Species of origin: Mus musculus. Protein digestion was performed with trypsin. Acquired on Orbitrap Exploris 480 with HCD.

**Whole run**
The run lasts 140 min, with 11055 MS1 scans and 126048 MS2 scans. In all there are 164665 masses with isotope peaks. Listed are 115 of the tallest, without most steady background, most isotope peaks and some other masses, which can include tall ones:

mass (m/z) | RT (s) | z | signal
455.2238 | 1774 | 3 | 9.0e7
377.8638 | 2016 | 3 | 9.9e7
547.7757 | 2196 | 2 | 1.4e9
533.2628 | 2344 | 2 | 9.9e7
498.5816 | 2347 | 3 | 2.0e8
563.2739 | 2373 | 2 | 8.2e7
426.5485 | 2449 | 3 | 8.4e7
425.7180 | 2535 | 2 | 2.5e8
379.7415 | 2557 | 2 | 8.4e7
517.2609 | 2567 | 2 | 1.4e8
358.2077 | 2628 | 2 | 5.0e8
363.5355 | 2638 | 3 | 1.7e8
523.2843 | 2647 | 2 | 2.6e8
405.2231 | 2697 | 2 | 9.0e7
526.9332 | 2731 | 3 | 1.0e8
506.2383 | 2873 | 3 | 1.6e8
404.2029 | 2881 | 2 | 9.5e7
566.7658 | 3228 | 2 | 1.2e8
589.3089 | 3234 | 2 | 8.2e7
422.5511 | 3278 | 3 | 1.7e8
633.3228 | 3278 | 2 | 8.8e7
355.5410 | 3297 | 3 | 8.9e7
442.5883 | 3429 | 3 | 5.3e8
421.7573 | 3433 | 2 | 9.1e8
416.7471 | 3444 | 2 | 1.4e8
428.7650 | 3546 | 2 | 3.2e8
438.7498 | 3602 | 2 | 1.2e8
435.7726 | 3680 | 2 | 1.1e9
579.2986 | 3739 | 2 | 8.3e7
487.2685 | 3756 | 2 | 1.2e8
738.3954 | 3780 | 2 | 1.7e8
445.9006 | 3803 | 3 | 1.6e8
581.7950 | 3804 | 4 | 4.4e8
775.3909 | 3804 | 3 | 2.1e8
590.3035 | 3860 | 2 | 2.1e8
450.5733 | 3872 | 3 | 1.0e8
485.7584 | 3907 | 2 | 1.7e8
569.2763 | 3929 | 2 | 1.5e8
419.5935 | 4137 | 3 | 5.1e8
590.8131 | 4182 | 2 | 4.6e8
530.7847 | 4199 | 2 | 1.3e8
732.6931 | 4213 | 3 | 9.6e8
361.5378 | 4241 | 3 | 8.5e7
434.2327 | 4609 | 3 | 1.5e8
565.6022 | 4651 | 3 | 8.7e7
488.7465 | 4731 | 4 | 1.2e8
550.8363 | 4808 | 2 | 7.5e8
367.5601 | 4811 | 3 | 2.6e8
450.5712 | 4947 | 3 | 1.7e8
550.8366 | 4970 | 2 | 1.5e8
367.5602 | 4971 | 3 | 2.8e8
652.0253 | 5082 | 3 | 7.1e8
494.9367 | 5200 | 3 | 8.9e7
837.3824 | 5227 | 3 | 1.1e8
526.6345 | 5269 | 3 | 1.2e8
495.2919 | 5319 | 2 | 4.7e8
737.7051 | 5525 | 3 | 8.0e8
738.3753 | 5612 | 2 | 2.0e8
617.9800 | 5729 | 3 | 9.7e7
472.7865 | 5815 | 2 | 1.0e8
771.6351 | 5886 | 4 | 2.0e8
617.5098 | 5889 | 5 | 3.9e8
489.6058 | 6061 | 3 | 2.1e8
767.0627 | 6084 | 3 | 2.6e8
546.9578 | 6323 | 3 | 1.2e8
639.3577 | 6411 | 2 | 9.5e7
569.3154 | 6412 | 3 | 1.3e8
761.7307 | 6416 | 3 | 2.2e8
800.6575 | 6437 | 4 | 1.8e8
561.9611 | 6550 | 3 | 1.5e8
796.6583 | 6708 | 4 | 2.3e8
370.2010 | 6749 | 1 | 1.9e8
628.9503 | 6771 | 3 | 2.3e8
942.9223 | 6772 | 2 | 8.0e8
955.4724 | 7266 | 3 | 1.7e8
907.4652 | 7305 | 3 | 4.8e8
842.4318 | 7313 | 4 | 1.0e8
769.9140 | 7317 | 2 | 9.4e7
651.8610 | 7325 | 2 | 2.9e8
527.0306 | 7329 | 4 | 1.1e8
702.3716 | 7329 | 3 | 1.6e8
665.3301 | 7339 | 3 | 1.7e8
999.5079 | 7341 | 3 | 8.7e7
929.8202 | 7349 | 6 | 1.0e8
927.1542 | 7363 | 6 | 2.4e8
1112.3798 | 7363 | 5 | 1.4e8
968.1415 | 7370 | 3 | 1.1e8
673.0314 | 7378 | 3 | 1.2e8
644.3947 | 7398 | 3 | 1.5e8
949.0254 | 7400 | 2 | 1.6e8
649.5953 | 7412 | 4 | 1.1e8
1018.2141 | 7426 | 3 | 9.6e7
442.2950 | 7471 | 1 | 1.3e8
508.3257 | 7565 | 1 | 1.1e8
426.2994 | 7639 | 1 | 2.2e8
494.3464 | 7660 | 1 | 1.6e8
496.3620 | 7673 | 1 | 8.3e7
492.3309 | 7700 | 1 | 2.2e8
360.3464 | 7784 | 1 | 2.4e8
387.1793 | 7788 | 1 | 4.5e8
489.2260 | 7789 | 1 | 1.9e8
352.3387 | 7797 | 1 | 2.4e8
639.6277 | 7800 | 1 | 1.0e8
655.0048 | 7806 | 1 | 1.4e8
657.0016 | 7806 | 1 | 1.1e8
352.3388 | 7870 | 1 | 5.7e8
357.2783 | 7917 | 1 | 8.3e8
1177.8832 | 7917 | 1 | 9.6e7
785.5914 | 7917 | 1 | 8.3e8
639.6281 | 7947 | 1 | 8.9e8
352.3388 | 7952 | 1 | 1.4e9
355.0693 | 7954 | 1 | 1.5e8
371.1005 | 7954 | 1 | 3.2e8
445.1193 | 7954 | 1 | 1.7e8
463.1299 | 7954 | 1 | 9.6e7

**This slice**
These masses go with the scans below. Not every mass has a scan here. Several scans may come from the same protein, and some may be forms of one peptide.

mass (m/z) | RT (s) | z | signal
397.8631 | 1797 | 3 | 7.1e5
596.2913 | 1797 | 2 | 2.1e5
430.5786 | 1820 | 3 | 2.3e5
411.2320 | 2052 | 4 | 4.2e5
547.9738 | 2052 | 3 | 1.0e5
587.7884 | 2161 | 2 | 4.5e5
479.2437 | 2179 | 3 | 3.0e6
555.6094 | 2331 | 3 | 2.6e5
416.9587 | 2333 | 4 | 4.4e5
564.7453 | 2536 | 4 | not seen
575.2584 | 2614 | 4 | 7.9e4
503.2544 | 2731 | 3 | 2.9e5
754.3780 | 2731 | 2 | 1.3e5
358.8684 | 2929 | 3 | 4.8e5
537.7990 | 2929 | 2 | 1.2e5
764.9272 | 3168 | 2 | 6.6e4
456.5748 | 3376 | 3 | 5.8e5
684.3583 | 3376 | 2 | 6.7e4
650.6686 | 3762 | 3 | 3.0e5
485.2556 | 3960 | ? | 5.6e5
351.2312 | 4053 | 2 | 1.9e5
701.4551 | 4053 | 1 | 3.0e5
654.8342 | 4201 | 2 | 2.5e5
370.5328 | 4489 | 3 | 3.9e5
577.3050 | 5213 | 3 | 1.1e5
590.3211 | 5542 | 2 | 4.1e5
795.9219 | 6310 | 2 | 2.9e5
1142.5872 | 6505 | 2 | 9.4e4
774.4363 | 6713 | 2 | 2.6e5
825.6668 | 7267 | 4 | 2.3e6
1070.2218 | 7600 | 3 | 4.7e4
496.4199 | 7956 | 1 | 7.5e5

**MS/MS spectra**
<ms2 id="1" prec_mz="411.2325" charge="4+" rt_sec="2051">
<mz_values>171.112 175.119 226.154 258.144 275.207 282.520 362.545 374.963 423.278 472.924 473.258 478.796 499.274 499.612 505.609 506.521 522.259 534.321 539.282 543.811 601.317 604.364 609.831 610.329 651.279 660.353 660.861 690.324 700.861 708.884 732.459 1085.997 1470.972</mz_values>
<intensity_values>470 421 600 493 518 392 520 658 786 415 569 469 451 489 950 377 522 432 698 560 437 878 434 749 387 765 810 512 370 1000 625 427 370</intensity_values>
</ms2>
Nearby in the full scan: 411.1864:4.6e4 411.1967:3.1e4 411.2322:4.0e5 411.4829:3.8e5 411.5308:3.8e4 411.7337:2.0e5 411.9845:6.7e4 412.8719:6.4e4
Top hit: KPPTDEELKETVKK (prob. 0.99)
From: Protein DEK (Dek, Q7TNV0)
Peaks accounted for:
b2: 226.15
int. KE: 258.14
y2: 275.21
y7+++: 282.52
y7++: 423.28
y12+++: 472.92
y12+++ 13C: 473.26
y8-H2O++: 478.80
b13+++: 499.27
b13+++ 13C: 499.61
b5-NH3: 522.26
b5: 539.28
y9-NH3++: 543.81
y10-NH3++: 601.32
y5: 604.36
y10++: 609.83
y11++: 660.35
y12++: 708.88
y6: 732.46

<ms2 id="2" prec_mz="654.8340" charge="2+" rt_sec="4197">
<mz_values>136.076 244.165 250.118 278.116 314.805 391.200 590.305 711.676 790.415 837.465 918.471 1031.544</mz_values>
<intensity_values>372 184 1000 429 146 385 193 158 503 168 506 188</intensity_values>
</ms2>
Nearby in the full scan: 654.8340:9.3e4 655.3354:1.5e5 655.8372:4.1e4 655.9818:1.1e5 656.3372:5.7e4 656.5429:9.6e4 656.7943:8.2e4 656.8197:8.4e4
Top hit: NYIQSLAQM(ox)PK (prob. 0.99)
From: Mitogen-activated protein kinase 14 (Mapk14, P47811)
Peaks accounted for:
Imm-Y: 136.08
y2: 244.17
a2: 250.12
b2: 278.12
b3: 391.20
y5: 590.31
b7: 790.42
b8: 918.47
y9: 1031.54

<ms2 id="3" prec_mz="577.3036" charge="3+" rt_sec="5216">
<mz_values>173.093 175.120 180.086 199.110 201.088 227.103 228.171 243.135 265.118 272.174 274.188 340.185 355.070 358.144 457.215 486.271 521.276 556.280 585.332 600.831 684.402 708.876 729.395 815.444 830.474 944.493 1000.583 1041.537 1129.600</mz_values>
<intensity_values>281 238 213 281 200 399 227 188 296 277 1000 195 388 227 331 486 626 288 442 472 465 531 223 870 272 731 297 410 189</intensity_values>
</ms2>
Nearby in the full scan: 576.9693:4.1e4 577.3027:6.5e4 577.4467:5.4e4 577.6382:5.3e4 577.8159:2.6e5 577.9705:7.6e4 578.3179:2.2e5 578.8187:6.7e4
Top hit: AEITDAEGLGLKLEDR (prob. 0.90)
From: Dynactin subunit 1 (Dctn1, O08788)
Peaks accounted for:
a2: 173.09
y1: 175.12
b2: 201.09
y11++: 600.83
y13++: 708.88
y7: 830.47
y9: 1000.58

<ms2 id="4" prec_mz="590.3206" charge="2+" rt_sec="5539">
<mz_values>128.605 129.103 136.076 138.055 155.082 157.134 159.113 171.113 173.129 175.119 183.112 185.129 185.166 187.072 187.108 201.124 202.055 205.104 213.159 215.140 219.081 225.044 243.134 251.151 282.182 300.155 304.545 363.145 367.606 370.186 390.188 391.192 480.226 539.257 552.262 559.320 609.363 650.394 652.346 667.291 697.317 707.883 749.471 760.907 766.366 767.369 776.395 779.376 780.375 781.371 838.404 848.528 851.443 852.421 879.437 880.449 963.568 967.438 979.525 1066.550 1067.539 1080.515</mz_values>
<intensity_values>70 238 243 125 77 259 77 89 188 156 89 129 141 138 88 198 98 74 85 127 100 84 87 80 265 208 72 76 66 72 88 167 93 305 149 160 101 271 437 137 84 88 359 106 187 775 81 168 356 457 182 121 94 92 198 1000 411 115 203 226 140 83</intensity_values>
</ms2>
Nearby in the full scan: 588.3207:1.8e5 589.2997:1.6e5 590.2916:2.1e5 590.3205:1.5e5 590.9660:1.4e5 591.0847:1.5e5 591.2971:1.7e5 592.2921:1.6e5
Top hit: LSVLDLSYNR (prob. 0.99)
From: Monocyte differentiation antigen CD14 (Cd14, P10810)
Peaks accounted for:
Imm-Y: 136.08
a2: 173.13
y1: 175.12
b2-H2O: 183.11
b2: 201.12
b3-H2O: 282.18
y4: 539.26
y5: 652.35
y6: 767.37
y7: 880.45
y8: 979.53
y9: 1066.55

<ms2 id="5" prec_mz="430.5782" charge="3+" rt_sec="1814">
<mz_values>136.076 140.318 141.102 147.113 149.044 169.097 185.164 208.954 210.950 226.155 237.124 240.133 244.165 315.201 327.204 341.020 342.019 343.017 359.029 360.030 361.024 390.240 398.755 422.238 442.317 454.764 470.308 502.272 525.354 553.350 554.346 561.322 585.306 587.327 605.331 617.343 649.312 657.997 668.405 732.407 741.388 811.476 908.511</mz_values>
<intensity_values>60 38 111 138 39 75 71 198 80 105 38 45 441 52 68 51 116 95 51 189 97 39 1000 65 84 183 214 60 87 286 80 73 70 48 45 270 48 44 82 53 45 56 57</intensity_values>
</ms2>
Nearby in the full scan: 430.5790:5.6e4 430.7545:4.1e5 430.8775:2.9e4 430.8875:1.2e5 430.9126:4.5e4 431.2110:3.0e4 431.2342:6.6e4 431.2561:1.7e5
Top hit: APAAAPPAEKAPAK (prob. 0.75); else anything else (prob. 0.25)
From: Histone H1.2 (H1-2, P15864), if the peptide is right
Peaks accounted for:
a2: 141.10
y1: 147.11
b2: 169.10
b3: 240.13
y3: 315.20
y9++: 454.76
y12++: 561.32
y8: 811.48
y9: 908.51

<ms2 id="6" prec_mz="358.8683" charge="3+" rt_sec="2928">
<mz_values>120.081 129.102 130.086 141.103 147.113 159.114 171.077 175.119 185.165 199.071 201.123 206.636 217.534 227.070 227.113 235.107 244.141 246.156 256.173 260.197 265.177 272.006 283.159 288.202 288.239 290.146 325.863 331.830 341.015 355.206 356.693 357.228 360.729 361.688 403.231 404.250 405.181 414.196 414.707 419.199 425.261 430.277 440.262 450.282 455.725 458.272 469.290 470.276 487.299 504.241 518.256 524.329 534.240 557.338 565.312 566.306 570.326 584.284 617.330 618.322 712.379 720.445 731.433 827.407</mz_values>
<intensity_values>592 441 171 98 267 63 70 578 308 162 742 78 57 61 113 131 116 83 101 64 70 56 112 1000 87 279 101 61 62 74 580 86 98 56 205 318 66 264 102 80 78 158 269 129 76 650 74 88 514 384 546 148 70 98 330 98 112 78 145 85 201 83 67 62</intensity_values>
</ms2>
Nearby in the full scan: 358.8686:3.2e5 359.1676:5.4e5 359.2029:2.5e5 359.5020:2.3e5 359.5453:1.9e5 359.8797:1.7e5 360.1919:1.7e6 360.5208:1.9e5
Top hit: SRLTVDDIR (prob. 0.99)
From: Glucose-6-phosphate 1-dehydrogenase X (G6pdx, Q00612)
Peaks accounted for:
y1: 175.12
b2-NH3: 227.11
b2: 244.14
y2: 288.20
b3: 357.23
y3: 403.23
a4: 430.28
b4-H2O: 440.26
b4: 458.27
y4: 518.26
b5: 557.34
y5: 617.33

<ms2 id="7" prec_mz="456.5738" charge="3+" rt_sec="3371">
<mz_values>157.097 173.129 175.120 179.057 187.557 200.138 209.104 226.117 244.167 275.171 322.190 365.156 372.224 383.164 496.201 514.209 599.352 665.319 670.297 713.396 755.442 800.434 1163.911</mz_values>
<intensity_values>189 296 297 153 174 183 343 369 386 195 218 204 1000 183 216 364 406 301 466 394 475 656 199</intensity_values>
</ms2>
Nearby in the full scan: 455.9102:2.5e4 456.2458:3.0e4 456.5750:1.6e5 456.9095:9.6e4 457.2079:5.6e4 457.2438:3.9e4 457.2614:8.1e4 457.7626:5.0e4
Top hit: AHSSMVGVNLPQK (prob. 0.99)
From: Phosphoglycerate kinase 1 (Pgk1, P09411)
Peaks accounted for:
int. VG: 157.10
b2: 209.10
int. PQ: 226.12
y2: 275.17
b4-H2O: 365.16
y3: 372.22
b4: 383.16
b5-H2O: 496.20
b5: 514.21
y5: 599.35
b7: 670.30
y7: 755.44

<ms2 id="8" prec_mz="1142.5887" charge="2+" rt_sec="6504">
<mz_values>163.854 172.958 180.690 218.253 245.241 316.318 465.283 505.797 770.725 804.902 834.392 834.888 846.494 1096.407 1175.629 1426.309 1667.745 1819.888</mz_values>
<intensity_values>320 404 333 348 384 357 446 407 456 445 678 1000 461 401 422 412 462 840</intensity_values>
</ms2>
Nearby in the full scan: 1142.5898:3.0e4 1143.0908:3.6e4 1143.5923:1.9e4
Top hit: no reliable match

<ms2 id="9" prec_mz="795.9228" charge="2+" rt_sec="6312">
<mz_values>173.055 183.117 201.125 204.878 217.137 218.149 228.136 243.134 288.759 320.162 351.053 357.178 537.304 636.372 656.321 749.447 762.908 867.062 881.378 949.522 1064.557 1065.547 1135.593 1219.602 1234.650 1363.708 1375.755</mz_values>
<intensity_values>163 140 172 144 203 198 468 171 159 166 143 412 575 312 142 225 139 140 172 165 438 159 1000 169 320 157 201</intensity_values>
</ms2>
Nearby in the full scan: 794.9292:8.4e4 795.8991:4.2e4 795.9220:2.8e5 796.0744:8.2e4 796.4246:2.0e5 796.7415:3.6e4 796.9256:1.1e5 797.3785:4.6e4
Top hit: GGLEVADEALVGYVAK (prob. 0.99)
From: Unconventional myosin-Ig (Myo1g, Q5SUA5)
Peaks accounted for:
y2-NH3: 201.13
y2: 218.15
b3: 228.14
int. LE: 243.13
int. VGY: 320.16
b4: 357.18
y5: 537.30
y6: 636.37
y7: 749.45
y9: 949.52
y10: 1064.56
y11: 1135.59
y12: 1234.65
y13: 1363.71

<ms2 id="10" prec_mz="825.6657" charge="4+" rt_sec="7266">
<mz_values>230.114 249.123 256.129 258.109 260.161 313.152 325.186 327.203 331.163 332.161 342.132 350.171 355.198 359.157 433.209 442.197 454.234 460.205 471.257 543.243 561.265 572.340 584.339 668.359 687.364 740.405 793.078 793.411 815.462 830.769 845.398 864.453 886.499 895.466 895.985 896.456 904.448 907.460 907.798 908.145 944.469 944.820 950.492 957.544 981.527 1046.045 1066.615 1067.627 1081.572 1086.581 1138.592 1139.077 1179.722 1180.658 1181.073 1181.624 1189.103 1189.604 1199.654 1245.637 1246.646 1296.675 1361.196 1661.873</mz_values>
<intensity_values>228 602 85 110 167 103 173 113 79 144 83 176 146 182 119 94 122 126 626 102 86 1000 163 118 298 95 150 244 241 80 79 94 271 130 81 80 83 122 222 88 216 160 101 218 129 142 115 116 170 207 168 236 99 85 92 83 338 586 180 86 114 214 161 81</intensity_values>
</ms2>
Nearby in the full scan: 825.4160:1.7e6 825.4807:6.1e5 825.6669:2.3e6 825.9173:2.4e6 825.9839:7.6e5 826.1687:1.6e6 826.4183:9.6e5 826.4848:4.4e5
Top hit: TFTTQETITN(deam)AETAKEWFLEAAKDPSAVAK (prob. 0.70); else TFTTQETITNAETAKEWFLEAAKDPSAVAK isolated at M+1 (prob. 0.30)
The 1 Da shift has two readings: isotope or deamidation.
From: Glucose-6-phosphate isomerase (Gpi, P06745)
Peaks accounted for, assuming the first:
int. TQ: 230.11
b2: 249.12
int. PSA: 256.13
int. QE: 258.11
int. TTQ-H2O: 313.15
int. TTQ: 331.16
b3-H2O: 332.16
b3: 350.17
int. PSAV: 355.20
int. TQE: 359.16
b4-H2O: 433.21
int. TTQE: 460.21
b5-H2O: 561.27
y6: 572.34
y7: 687.36
y22+++: 793.41
y8: 815.46
y9: 886.50
y16++: 895.47
b8-H2O: 904.45
y25+++: 907.80
y26+++: 950.49
y10: 957.54
y18++: 981.53
y19++: 1046.05
y20++: 1081.57
y11: 1086.58
y21++: 1139.08
y22-NH3++: 1181.07
y22++: 1189.60
y12: 1199.65
y24++: 1296.68
y25++: 1361.20
y15: 1661.87

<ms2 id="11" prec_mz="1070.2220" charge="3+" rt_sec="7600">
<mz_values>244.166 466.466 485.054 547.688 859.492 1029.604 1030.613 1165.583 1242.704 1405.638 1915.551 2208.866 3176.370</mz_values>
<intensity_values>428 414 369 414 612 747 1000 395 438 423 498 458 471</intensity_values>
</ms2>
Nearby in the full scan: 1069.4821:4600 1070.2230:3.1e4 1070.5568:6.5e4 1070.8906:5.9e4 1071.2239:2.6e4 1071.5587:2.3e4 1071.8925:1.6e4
Top hit: IEGLTDEFEELEFLSTINVGLTSISNLPK (prob. 0.60); else anything else (prob. 0.40)
From: Acidic leucine-rich nuclear phosphoprotein 32 family member A (Anp32a, O35381), if the peptide is right
Peaks accounted for:
y2: 244.17
y8: 859.49
y10: 1029.60
y12: 1242.70
b12: 1405.64

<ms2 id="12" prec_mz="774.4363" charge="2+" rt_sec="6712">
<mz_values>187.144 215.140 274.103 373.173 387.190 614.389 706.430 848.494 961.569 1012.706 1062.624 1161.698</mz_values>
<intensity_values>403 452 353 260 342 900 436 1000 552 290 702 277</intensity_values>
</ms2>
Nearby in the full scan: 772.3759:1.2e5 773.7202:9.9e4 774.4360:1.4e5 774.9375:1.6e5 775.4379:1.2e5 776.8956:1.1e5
Top hit: ITGDVTISFPSGIIK (prob. 0.90)
From: F-BAR domain only protein 2 (Fcho2, Q3UQN2)
Peaks accounted for:
a2: 187.14
b2: 215.14
int. TGD: 274.10
int. TGDV: 373.17
b4: 387.19
y6: 614.39
y8: 848.49
y9: 961.57
y10: 1062.62
y11: 1161.70

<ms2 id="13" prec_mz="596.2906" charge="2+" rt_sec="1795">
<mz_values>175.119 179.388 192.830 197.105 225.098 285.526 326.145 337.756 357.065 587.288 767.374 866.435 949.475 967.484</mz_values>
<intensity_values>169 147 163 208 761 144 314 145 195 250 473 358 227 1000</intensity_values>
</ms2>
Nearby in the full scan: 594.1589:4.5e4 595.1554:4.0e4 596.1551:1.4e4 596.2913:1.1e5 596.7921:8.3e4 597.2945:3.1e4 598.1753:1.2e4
Top hit: SHTVAEASYAR (prob. 0.90)
From: Unconventional myosin-Ig (Myo1g, Q5SUA5)
Peaks accounted for:
y1: 175.12
a2: 197.11
b2: 225.10
b3: 326.15
precursor-H2O++: 587.29
y7: 767.37
y8: 866.44
y9-H2O: 949.48
y9: 967.48

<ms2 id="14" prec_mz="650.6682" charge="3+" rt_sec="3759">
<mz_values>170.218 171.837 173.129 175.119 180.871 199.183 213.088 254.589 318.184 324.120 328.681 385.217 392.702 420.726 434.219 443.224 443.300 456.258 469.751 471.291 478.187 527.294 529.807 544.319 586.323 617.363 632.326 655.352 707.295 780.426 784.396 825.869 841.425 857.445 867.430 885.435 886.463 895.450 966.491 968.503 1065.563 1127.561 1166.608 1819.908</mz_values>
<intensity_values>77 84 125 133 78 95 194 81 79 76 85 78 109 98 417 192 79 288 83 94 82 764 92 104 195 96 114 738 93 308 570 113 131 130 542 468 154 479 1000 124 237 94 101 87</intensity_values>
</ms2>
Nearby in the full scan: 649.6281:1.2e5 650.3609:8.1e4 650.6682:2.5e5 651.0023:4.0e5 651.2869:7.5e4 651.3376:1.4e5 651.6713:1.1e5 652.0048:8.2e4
Top hit: RVEAAQETVADYQQTIK (prob. 0.99)
From: Dynactin subunit 1 (Dctn1, O08788)
Peaks accounted for:
b3: 385.22
b7++: 392.70
b8-H2O++: 434.22
b8++: 443.22
b4: 456.26
y4-H2O: 471.29
b5: 527.29
y5: 617.36
b6: 655.35
y6: 780.43
b7: 784.40
a8: 857.45
b8-H2O: 867.43
b8: 885.44
y7: 895.45
y8: 966.49
y9: 1065.56
y10: 1166.61

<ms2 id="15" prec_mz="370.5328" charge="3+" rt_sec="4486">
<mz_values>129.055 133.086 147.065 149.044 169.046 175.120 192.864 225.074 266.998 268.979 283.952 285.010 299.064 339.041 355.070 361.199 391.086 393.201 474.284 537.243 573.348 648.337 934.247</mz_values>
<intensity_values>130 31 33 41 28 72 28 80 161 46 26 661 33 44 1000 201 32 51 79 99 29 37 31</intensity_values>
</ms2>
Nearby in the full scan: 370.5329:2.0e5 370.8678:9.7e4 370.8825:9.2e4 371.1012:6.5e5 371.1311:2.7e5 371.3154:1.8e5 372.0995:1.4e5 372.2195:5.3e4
Top hit: GNHLDVLWR (prob. 0.99)
From: Toll-like receptor 7 (Tlr7, P58681)
Peaks accounted for:
y1: 175.12
y2: 361.20
y3: 474.28
b5: 537.24
y4: 573.35

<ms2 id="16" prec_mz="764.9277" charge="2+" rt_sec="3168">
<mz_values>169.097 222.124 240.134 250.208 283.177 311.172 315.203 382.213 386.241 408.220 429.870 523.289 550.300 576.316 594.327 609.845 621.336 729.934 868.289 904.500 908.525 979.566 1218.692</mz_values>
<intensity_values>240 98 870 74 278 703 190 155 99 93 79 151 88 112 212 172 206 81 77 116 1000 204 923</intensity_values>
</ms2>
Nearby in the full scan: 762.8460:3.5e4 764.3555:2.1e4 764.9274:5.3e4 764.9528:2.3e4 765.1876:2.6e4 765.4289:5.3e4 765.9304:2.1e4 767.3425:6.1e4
Top hit: APAAPAAAPPAEKAPAK (prob. 0.99)
From: Histone H1.2 (H1-2, P15864)
Peaks accounted for:
b2: 169.10
b3-H2O: 222.12
b3: 240.13
a4: 283.18
b4: 311.17
y3: 315.20
y4: 386.24
b5: 408.22
int. PPAEK: 523.29
b7: 550.30
int. PPAEKA: 594.33
y13++: 609.85
b8: 621.34
y9: 908.53
y10: 979.57
y13: 1218.69

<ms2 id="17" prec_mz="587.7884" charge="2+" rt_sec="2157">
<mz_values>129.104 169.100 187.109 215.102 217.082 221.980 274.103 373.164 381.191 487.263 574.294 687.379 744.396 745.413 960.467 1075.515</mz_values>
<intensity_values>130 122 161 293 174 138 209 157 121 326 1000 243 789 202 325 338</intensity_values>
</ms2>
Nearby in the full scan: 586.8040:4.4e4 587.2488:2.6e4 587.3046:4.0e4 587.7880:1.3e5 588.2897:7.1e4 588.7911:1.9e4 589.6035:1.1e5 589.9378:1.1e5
Top hit: VDSEGISPNRT (prob. 0.99)
From: Peroxisomal multifunctional enzyme type 2 (Hsd17b4, P51660)
Peaks accounted for:
a2: 187.11
b2: 215.10
int. SE: 217.08
int. SEG: 274.10
y4: 487.26
y5: 574.29
y6: 687.38
y7: 744.40
y9: 960.47
y10: 1075.52

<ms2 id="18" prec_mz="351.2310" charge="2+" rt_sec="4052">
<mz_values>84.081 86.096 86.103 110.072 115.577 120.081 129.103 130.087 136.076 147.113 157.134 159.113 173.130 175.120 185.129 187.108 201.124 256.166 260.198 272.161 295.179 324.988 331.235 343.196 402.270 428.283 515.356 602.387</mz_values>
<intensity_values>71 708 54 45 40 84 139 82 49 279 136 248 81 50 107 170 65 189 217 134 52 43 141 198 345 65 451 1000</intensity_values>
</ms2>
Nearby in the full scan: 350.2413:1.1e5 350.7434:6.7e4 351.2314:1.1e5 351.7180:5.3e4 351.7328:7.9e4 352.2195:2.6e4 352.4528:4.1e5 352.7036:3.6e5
Top hit: VSLAALK (prob. 0.98)
From: Histone H1.2 (H1-2, P15864) (or a close relative)
Peaks accounted for:
Imm-K-NH3: 84.08
Imm-L/I: 86.10
y1-H2O: 129.10
y1-NH3: 130.09
y1: 147.11
int. LA-CO: 157.13
a2: 159.11
int. SL-CO: 173.13
int. LA: 185.13
b2: 187.11
int. SL: 201.12
int. LAA: 256.17
y2: 260.20
int. SLA: 272.16
y3: 331.24
int. SLAA: 343.20
y4: 402.27
y5: 515.36
y6: 602.39

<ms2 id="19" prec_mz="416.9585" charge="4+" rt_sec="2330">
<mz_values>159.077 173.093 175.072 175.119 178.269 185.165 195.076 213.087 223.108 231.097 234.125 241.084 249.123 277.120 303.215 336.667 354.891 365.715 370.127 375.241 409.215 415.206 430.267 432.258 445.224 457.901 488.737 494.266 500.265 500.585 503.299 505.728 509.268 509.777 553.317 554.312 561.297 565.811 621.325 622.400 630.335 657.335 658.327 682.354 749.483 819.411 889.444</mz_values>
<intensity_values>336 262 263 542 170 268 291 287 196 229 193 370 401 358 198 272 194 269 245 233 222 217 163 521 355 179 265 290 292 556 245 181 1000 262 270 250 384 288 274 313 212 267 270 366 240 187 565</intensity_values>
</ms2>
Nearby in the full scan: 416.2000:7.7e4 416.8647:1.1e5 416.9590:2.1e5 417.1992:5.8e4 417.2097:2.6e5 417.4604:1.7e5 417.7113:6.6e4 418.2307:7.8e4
Top hit: FEEEIKAEQEERK (prob. 0.99)
From: EF-hand domain-containing protein D2 (Efhd2, Q9D8Y0)
Peaks accounted for:
a2: 249.12
b2: 277.12
y2: 303.22
y5-NH3++: 336.67
b7-H2O++: 415.21
y3: 432.26
y7++: 445.22
b8++: 488.74
y8-H2O++: 500.27
y8++: 509.27
y4: 561.30
y9++: 565.81
y10-H2O++: 621.33
y10++: 630.34
y7: 889.44

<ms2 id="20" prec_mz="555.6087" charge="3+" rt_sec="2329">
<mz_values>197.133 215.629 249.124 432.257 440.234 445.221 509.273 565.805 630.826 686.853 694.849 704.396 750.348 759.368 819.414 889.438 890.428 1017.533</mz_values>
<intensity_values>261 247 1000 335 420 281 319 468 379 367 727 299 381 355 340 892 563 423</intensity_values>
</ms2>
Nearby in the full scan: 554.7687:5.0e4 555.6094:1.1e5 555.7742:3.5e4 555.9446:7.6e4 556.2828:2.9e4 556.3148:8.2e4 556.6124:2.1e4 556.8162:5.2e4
The same neutral mass as scan 19, in a different charge state and at about the same time. The peaks in common include scan 19's y3, y7, y7++, y8++ and y9++.
Top hit: FEEEIKAEQEERK (prob. 0.99)
From: EF-hand domain-containing protein D2 (Efhd2, Q9D8Y0)
Peaks accounted for:
a2: 249.12
y3: 432.26
y7++: 445.22
y8++: 509.27
y9++: 565.81
y11++: 694.85
y12++: 759.37
y7: 889.44
y8: 1017.53

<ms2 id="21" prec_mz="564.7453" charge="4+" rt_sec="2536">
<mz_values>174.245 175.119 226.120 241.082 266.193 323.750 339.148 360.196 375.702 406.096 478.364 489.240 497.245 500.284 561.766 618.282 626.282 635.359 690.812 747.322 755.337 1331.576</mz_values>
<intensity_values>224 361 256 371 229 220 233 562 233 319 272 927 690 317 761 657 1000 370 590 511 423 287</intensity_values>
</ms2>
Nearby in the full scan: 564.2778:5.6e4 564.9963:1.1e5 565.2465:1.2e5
Top hit: RDLIHDQDEEEEEEEGQR (prob. 0.99)
From: NSFL1 cofactor p47 (Nsfl1c, Q9CZ44)
Peaks accounted for:
y1: 175.12
y3: 360.20
b6++: 375.70
y4: 489.24
b8++: 497.25
b9++: 561.77
y5: 618.28
b10++: 626.28
b5: 635.36
b11++: 690.81
y6: 747.32
b12++: 755.34

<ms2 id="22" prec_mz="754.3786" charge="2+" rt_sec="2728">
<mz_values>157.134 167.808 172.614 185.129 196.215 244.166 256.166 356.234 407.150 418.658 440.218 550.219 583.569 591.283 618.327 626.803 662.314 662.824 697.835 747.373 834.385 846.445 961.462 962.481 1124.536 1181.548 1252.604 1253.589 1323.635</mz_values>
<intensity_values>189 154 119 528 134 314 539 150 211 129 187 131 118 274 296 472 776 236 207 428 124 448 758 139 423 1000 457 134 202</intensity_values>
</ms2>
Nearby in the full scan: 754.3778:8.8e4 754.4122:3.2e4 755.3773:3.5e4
Top hit: LAAAGYDVEKNNSR (prob. 0.99)
From: Histone H1.2 (H1-2, P15864) (or a close relative)
Peaks accounted for:
a2: 157.13
b2: 185.13
b3: 256.17
y10++: 591.28
y5: 618.33
y11++: 626.80
b7: 662.31
y13++: 697.84
y6: 747.37
y7: 846.45
y8: 961.46
y9: 1124.54
y10: 1181.55
y11: 1252.60
y12: 1323.64

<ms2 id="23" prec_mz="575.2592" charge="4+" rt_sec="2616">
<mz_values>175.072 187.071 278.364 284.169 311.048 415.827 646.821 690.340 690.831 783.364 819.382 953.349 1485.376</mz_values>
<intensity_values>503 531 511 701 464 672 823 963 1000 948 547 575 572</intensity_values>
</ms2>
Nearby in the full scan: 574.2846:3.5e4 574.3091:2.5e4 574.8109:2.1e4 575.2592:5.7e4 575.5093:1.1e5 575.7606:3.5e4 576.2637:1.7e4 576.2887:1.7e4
Top hit: SDTTAGEAGESSELHQVDAEHK (prob. 0.60); else anything else (prob. 0.40)
From: EH domain-binding protein 1-like protein 1 (Ehbp1l1, Q99MS7), if the peptide is right
Peaks accounted for:
a2: 175.07
int. GE: 187.07
y2: 284.17
y11++: 646.82
y12++: 690.34
y14++: 783.36

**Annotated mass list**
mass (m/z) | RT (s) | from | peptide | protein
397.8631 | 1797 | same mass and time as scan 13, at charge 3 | SHTVAEASYAR | Myo1g
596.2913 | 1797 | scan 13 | SHTVAEASYAR | Myo1g
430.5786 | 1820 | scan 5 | APAAAPPAEKAPAK (uncertain) | H1-2, if the peptide is right
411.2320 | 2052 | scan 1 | KPPTDEELKETVKK | Dek
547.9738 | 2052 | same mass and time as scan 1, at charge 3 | KPPTDEELKETVKK | Dek
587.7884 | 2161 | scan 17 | VDSEGISPNRT | Hsd17b4
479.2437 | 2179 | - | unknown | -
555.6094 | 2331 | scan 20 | FEEEIKAEQEERK | Efhd2
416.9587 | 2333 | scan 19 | FEEEIKAEQEERK | Efhd2
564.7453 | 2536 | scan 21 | RDLIHDQDEEEEEEEGQR | Nsfl1c
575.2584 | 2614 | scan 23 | SDTTAGEAGESSELHQVDAEHK (uncertain) | Ehbp1l1, if the peptide is right
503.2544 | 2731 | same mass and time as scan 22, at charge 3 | LAAAGYDVEKNNSR | H1-2 (or a close relative)
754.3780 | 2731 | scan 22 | LAAAGYDVEKNNSR | H1-2 (or a close relative)
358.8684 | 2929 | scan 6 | SRLTVDDIR | G6pdx
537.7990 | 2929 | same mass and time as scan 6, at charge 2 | SRLTVDDIR | G6pdx
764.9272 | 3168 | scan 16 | APAAPAAAPPAEKAPAK | H1-2
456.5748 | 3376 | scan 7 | AHSSMVGVNLPQK | Pgk1
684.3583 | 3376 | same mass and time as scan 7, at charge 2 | AHSSMVGVNLPQK | Pgk1
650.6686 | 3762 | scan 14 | RVEAAQETVADYQQTIK | Dctn1
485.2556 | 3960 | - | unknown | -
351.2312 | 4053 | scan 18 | VSLAALK | H1-2 (or a close relative)
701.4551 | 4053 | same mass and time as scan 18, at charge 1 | VSLAALK | H1-2 (or a close relative)
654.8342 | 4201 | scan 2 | NYIQSLAQM(ox)PK | Mapk14
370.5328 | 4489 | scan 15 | GNHLDVLWR | Tlr7
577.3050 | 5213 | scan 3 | AEITDAEGLGLKLEDR | Dctn1
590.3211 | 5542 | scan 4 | LSVLDLSYNR | Cd14
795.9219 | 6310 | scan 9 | GGLEVADEALVGYVAK | Myo1g
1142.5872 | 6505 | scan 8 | unknown | -
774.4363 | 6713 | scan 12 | ITGDVTISFPSGIIK | Fcho2
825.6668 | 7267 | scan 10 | TFTTQETITN(deam)AETAKEWFLEAAKDPSAVAK (uncertain) | Gpi
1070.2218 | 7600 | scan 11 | IEGLTDEFEELEFLSTINVGLTSISNLPK (uncertain) | Anp32a, if the peptide is right
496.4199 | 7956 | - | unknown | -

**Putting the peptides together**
- Scans 3 and 14: 2 peptides of Dynactin subunit 1 (Dctn1, O08788). These scans cover residues 502-518 and 933-948 of its 1281 residues.
- Scans 9 and 13: 2 peptides of Unconventional myosin-Ig (Myo1g, Q5SUA5). These scans cover residues 304-319 and 348-358 of its 1024 residues.
- Scans 16, 18 and 22: 3 peptides of Histone H1.2 (H1-2, P15864). These scans cover residues 5-21, 57-63 and 66-79 of its 212 residues. 2 of the peptides could also come from a close relative. Scan 5 may belong here too.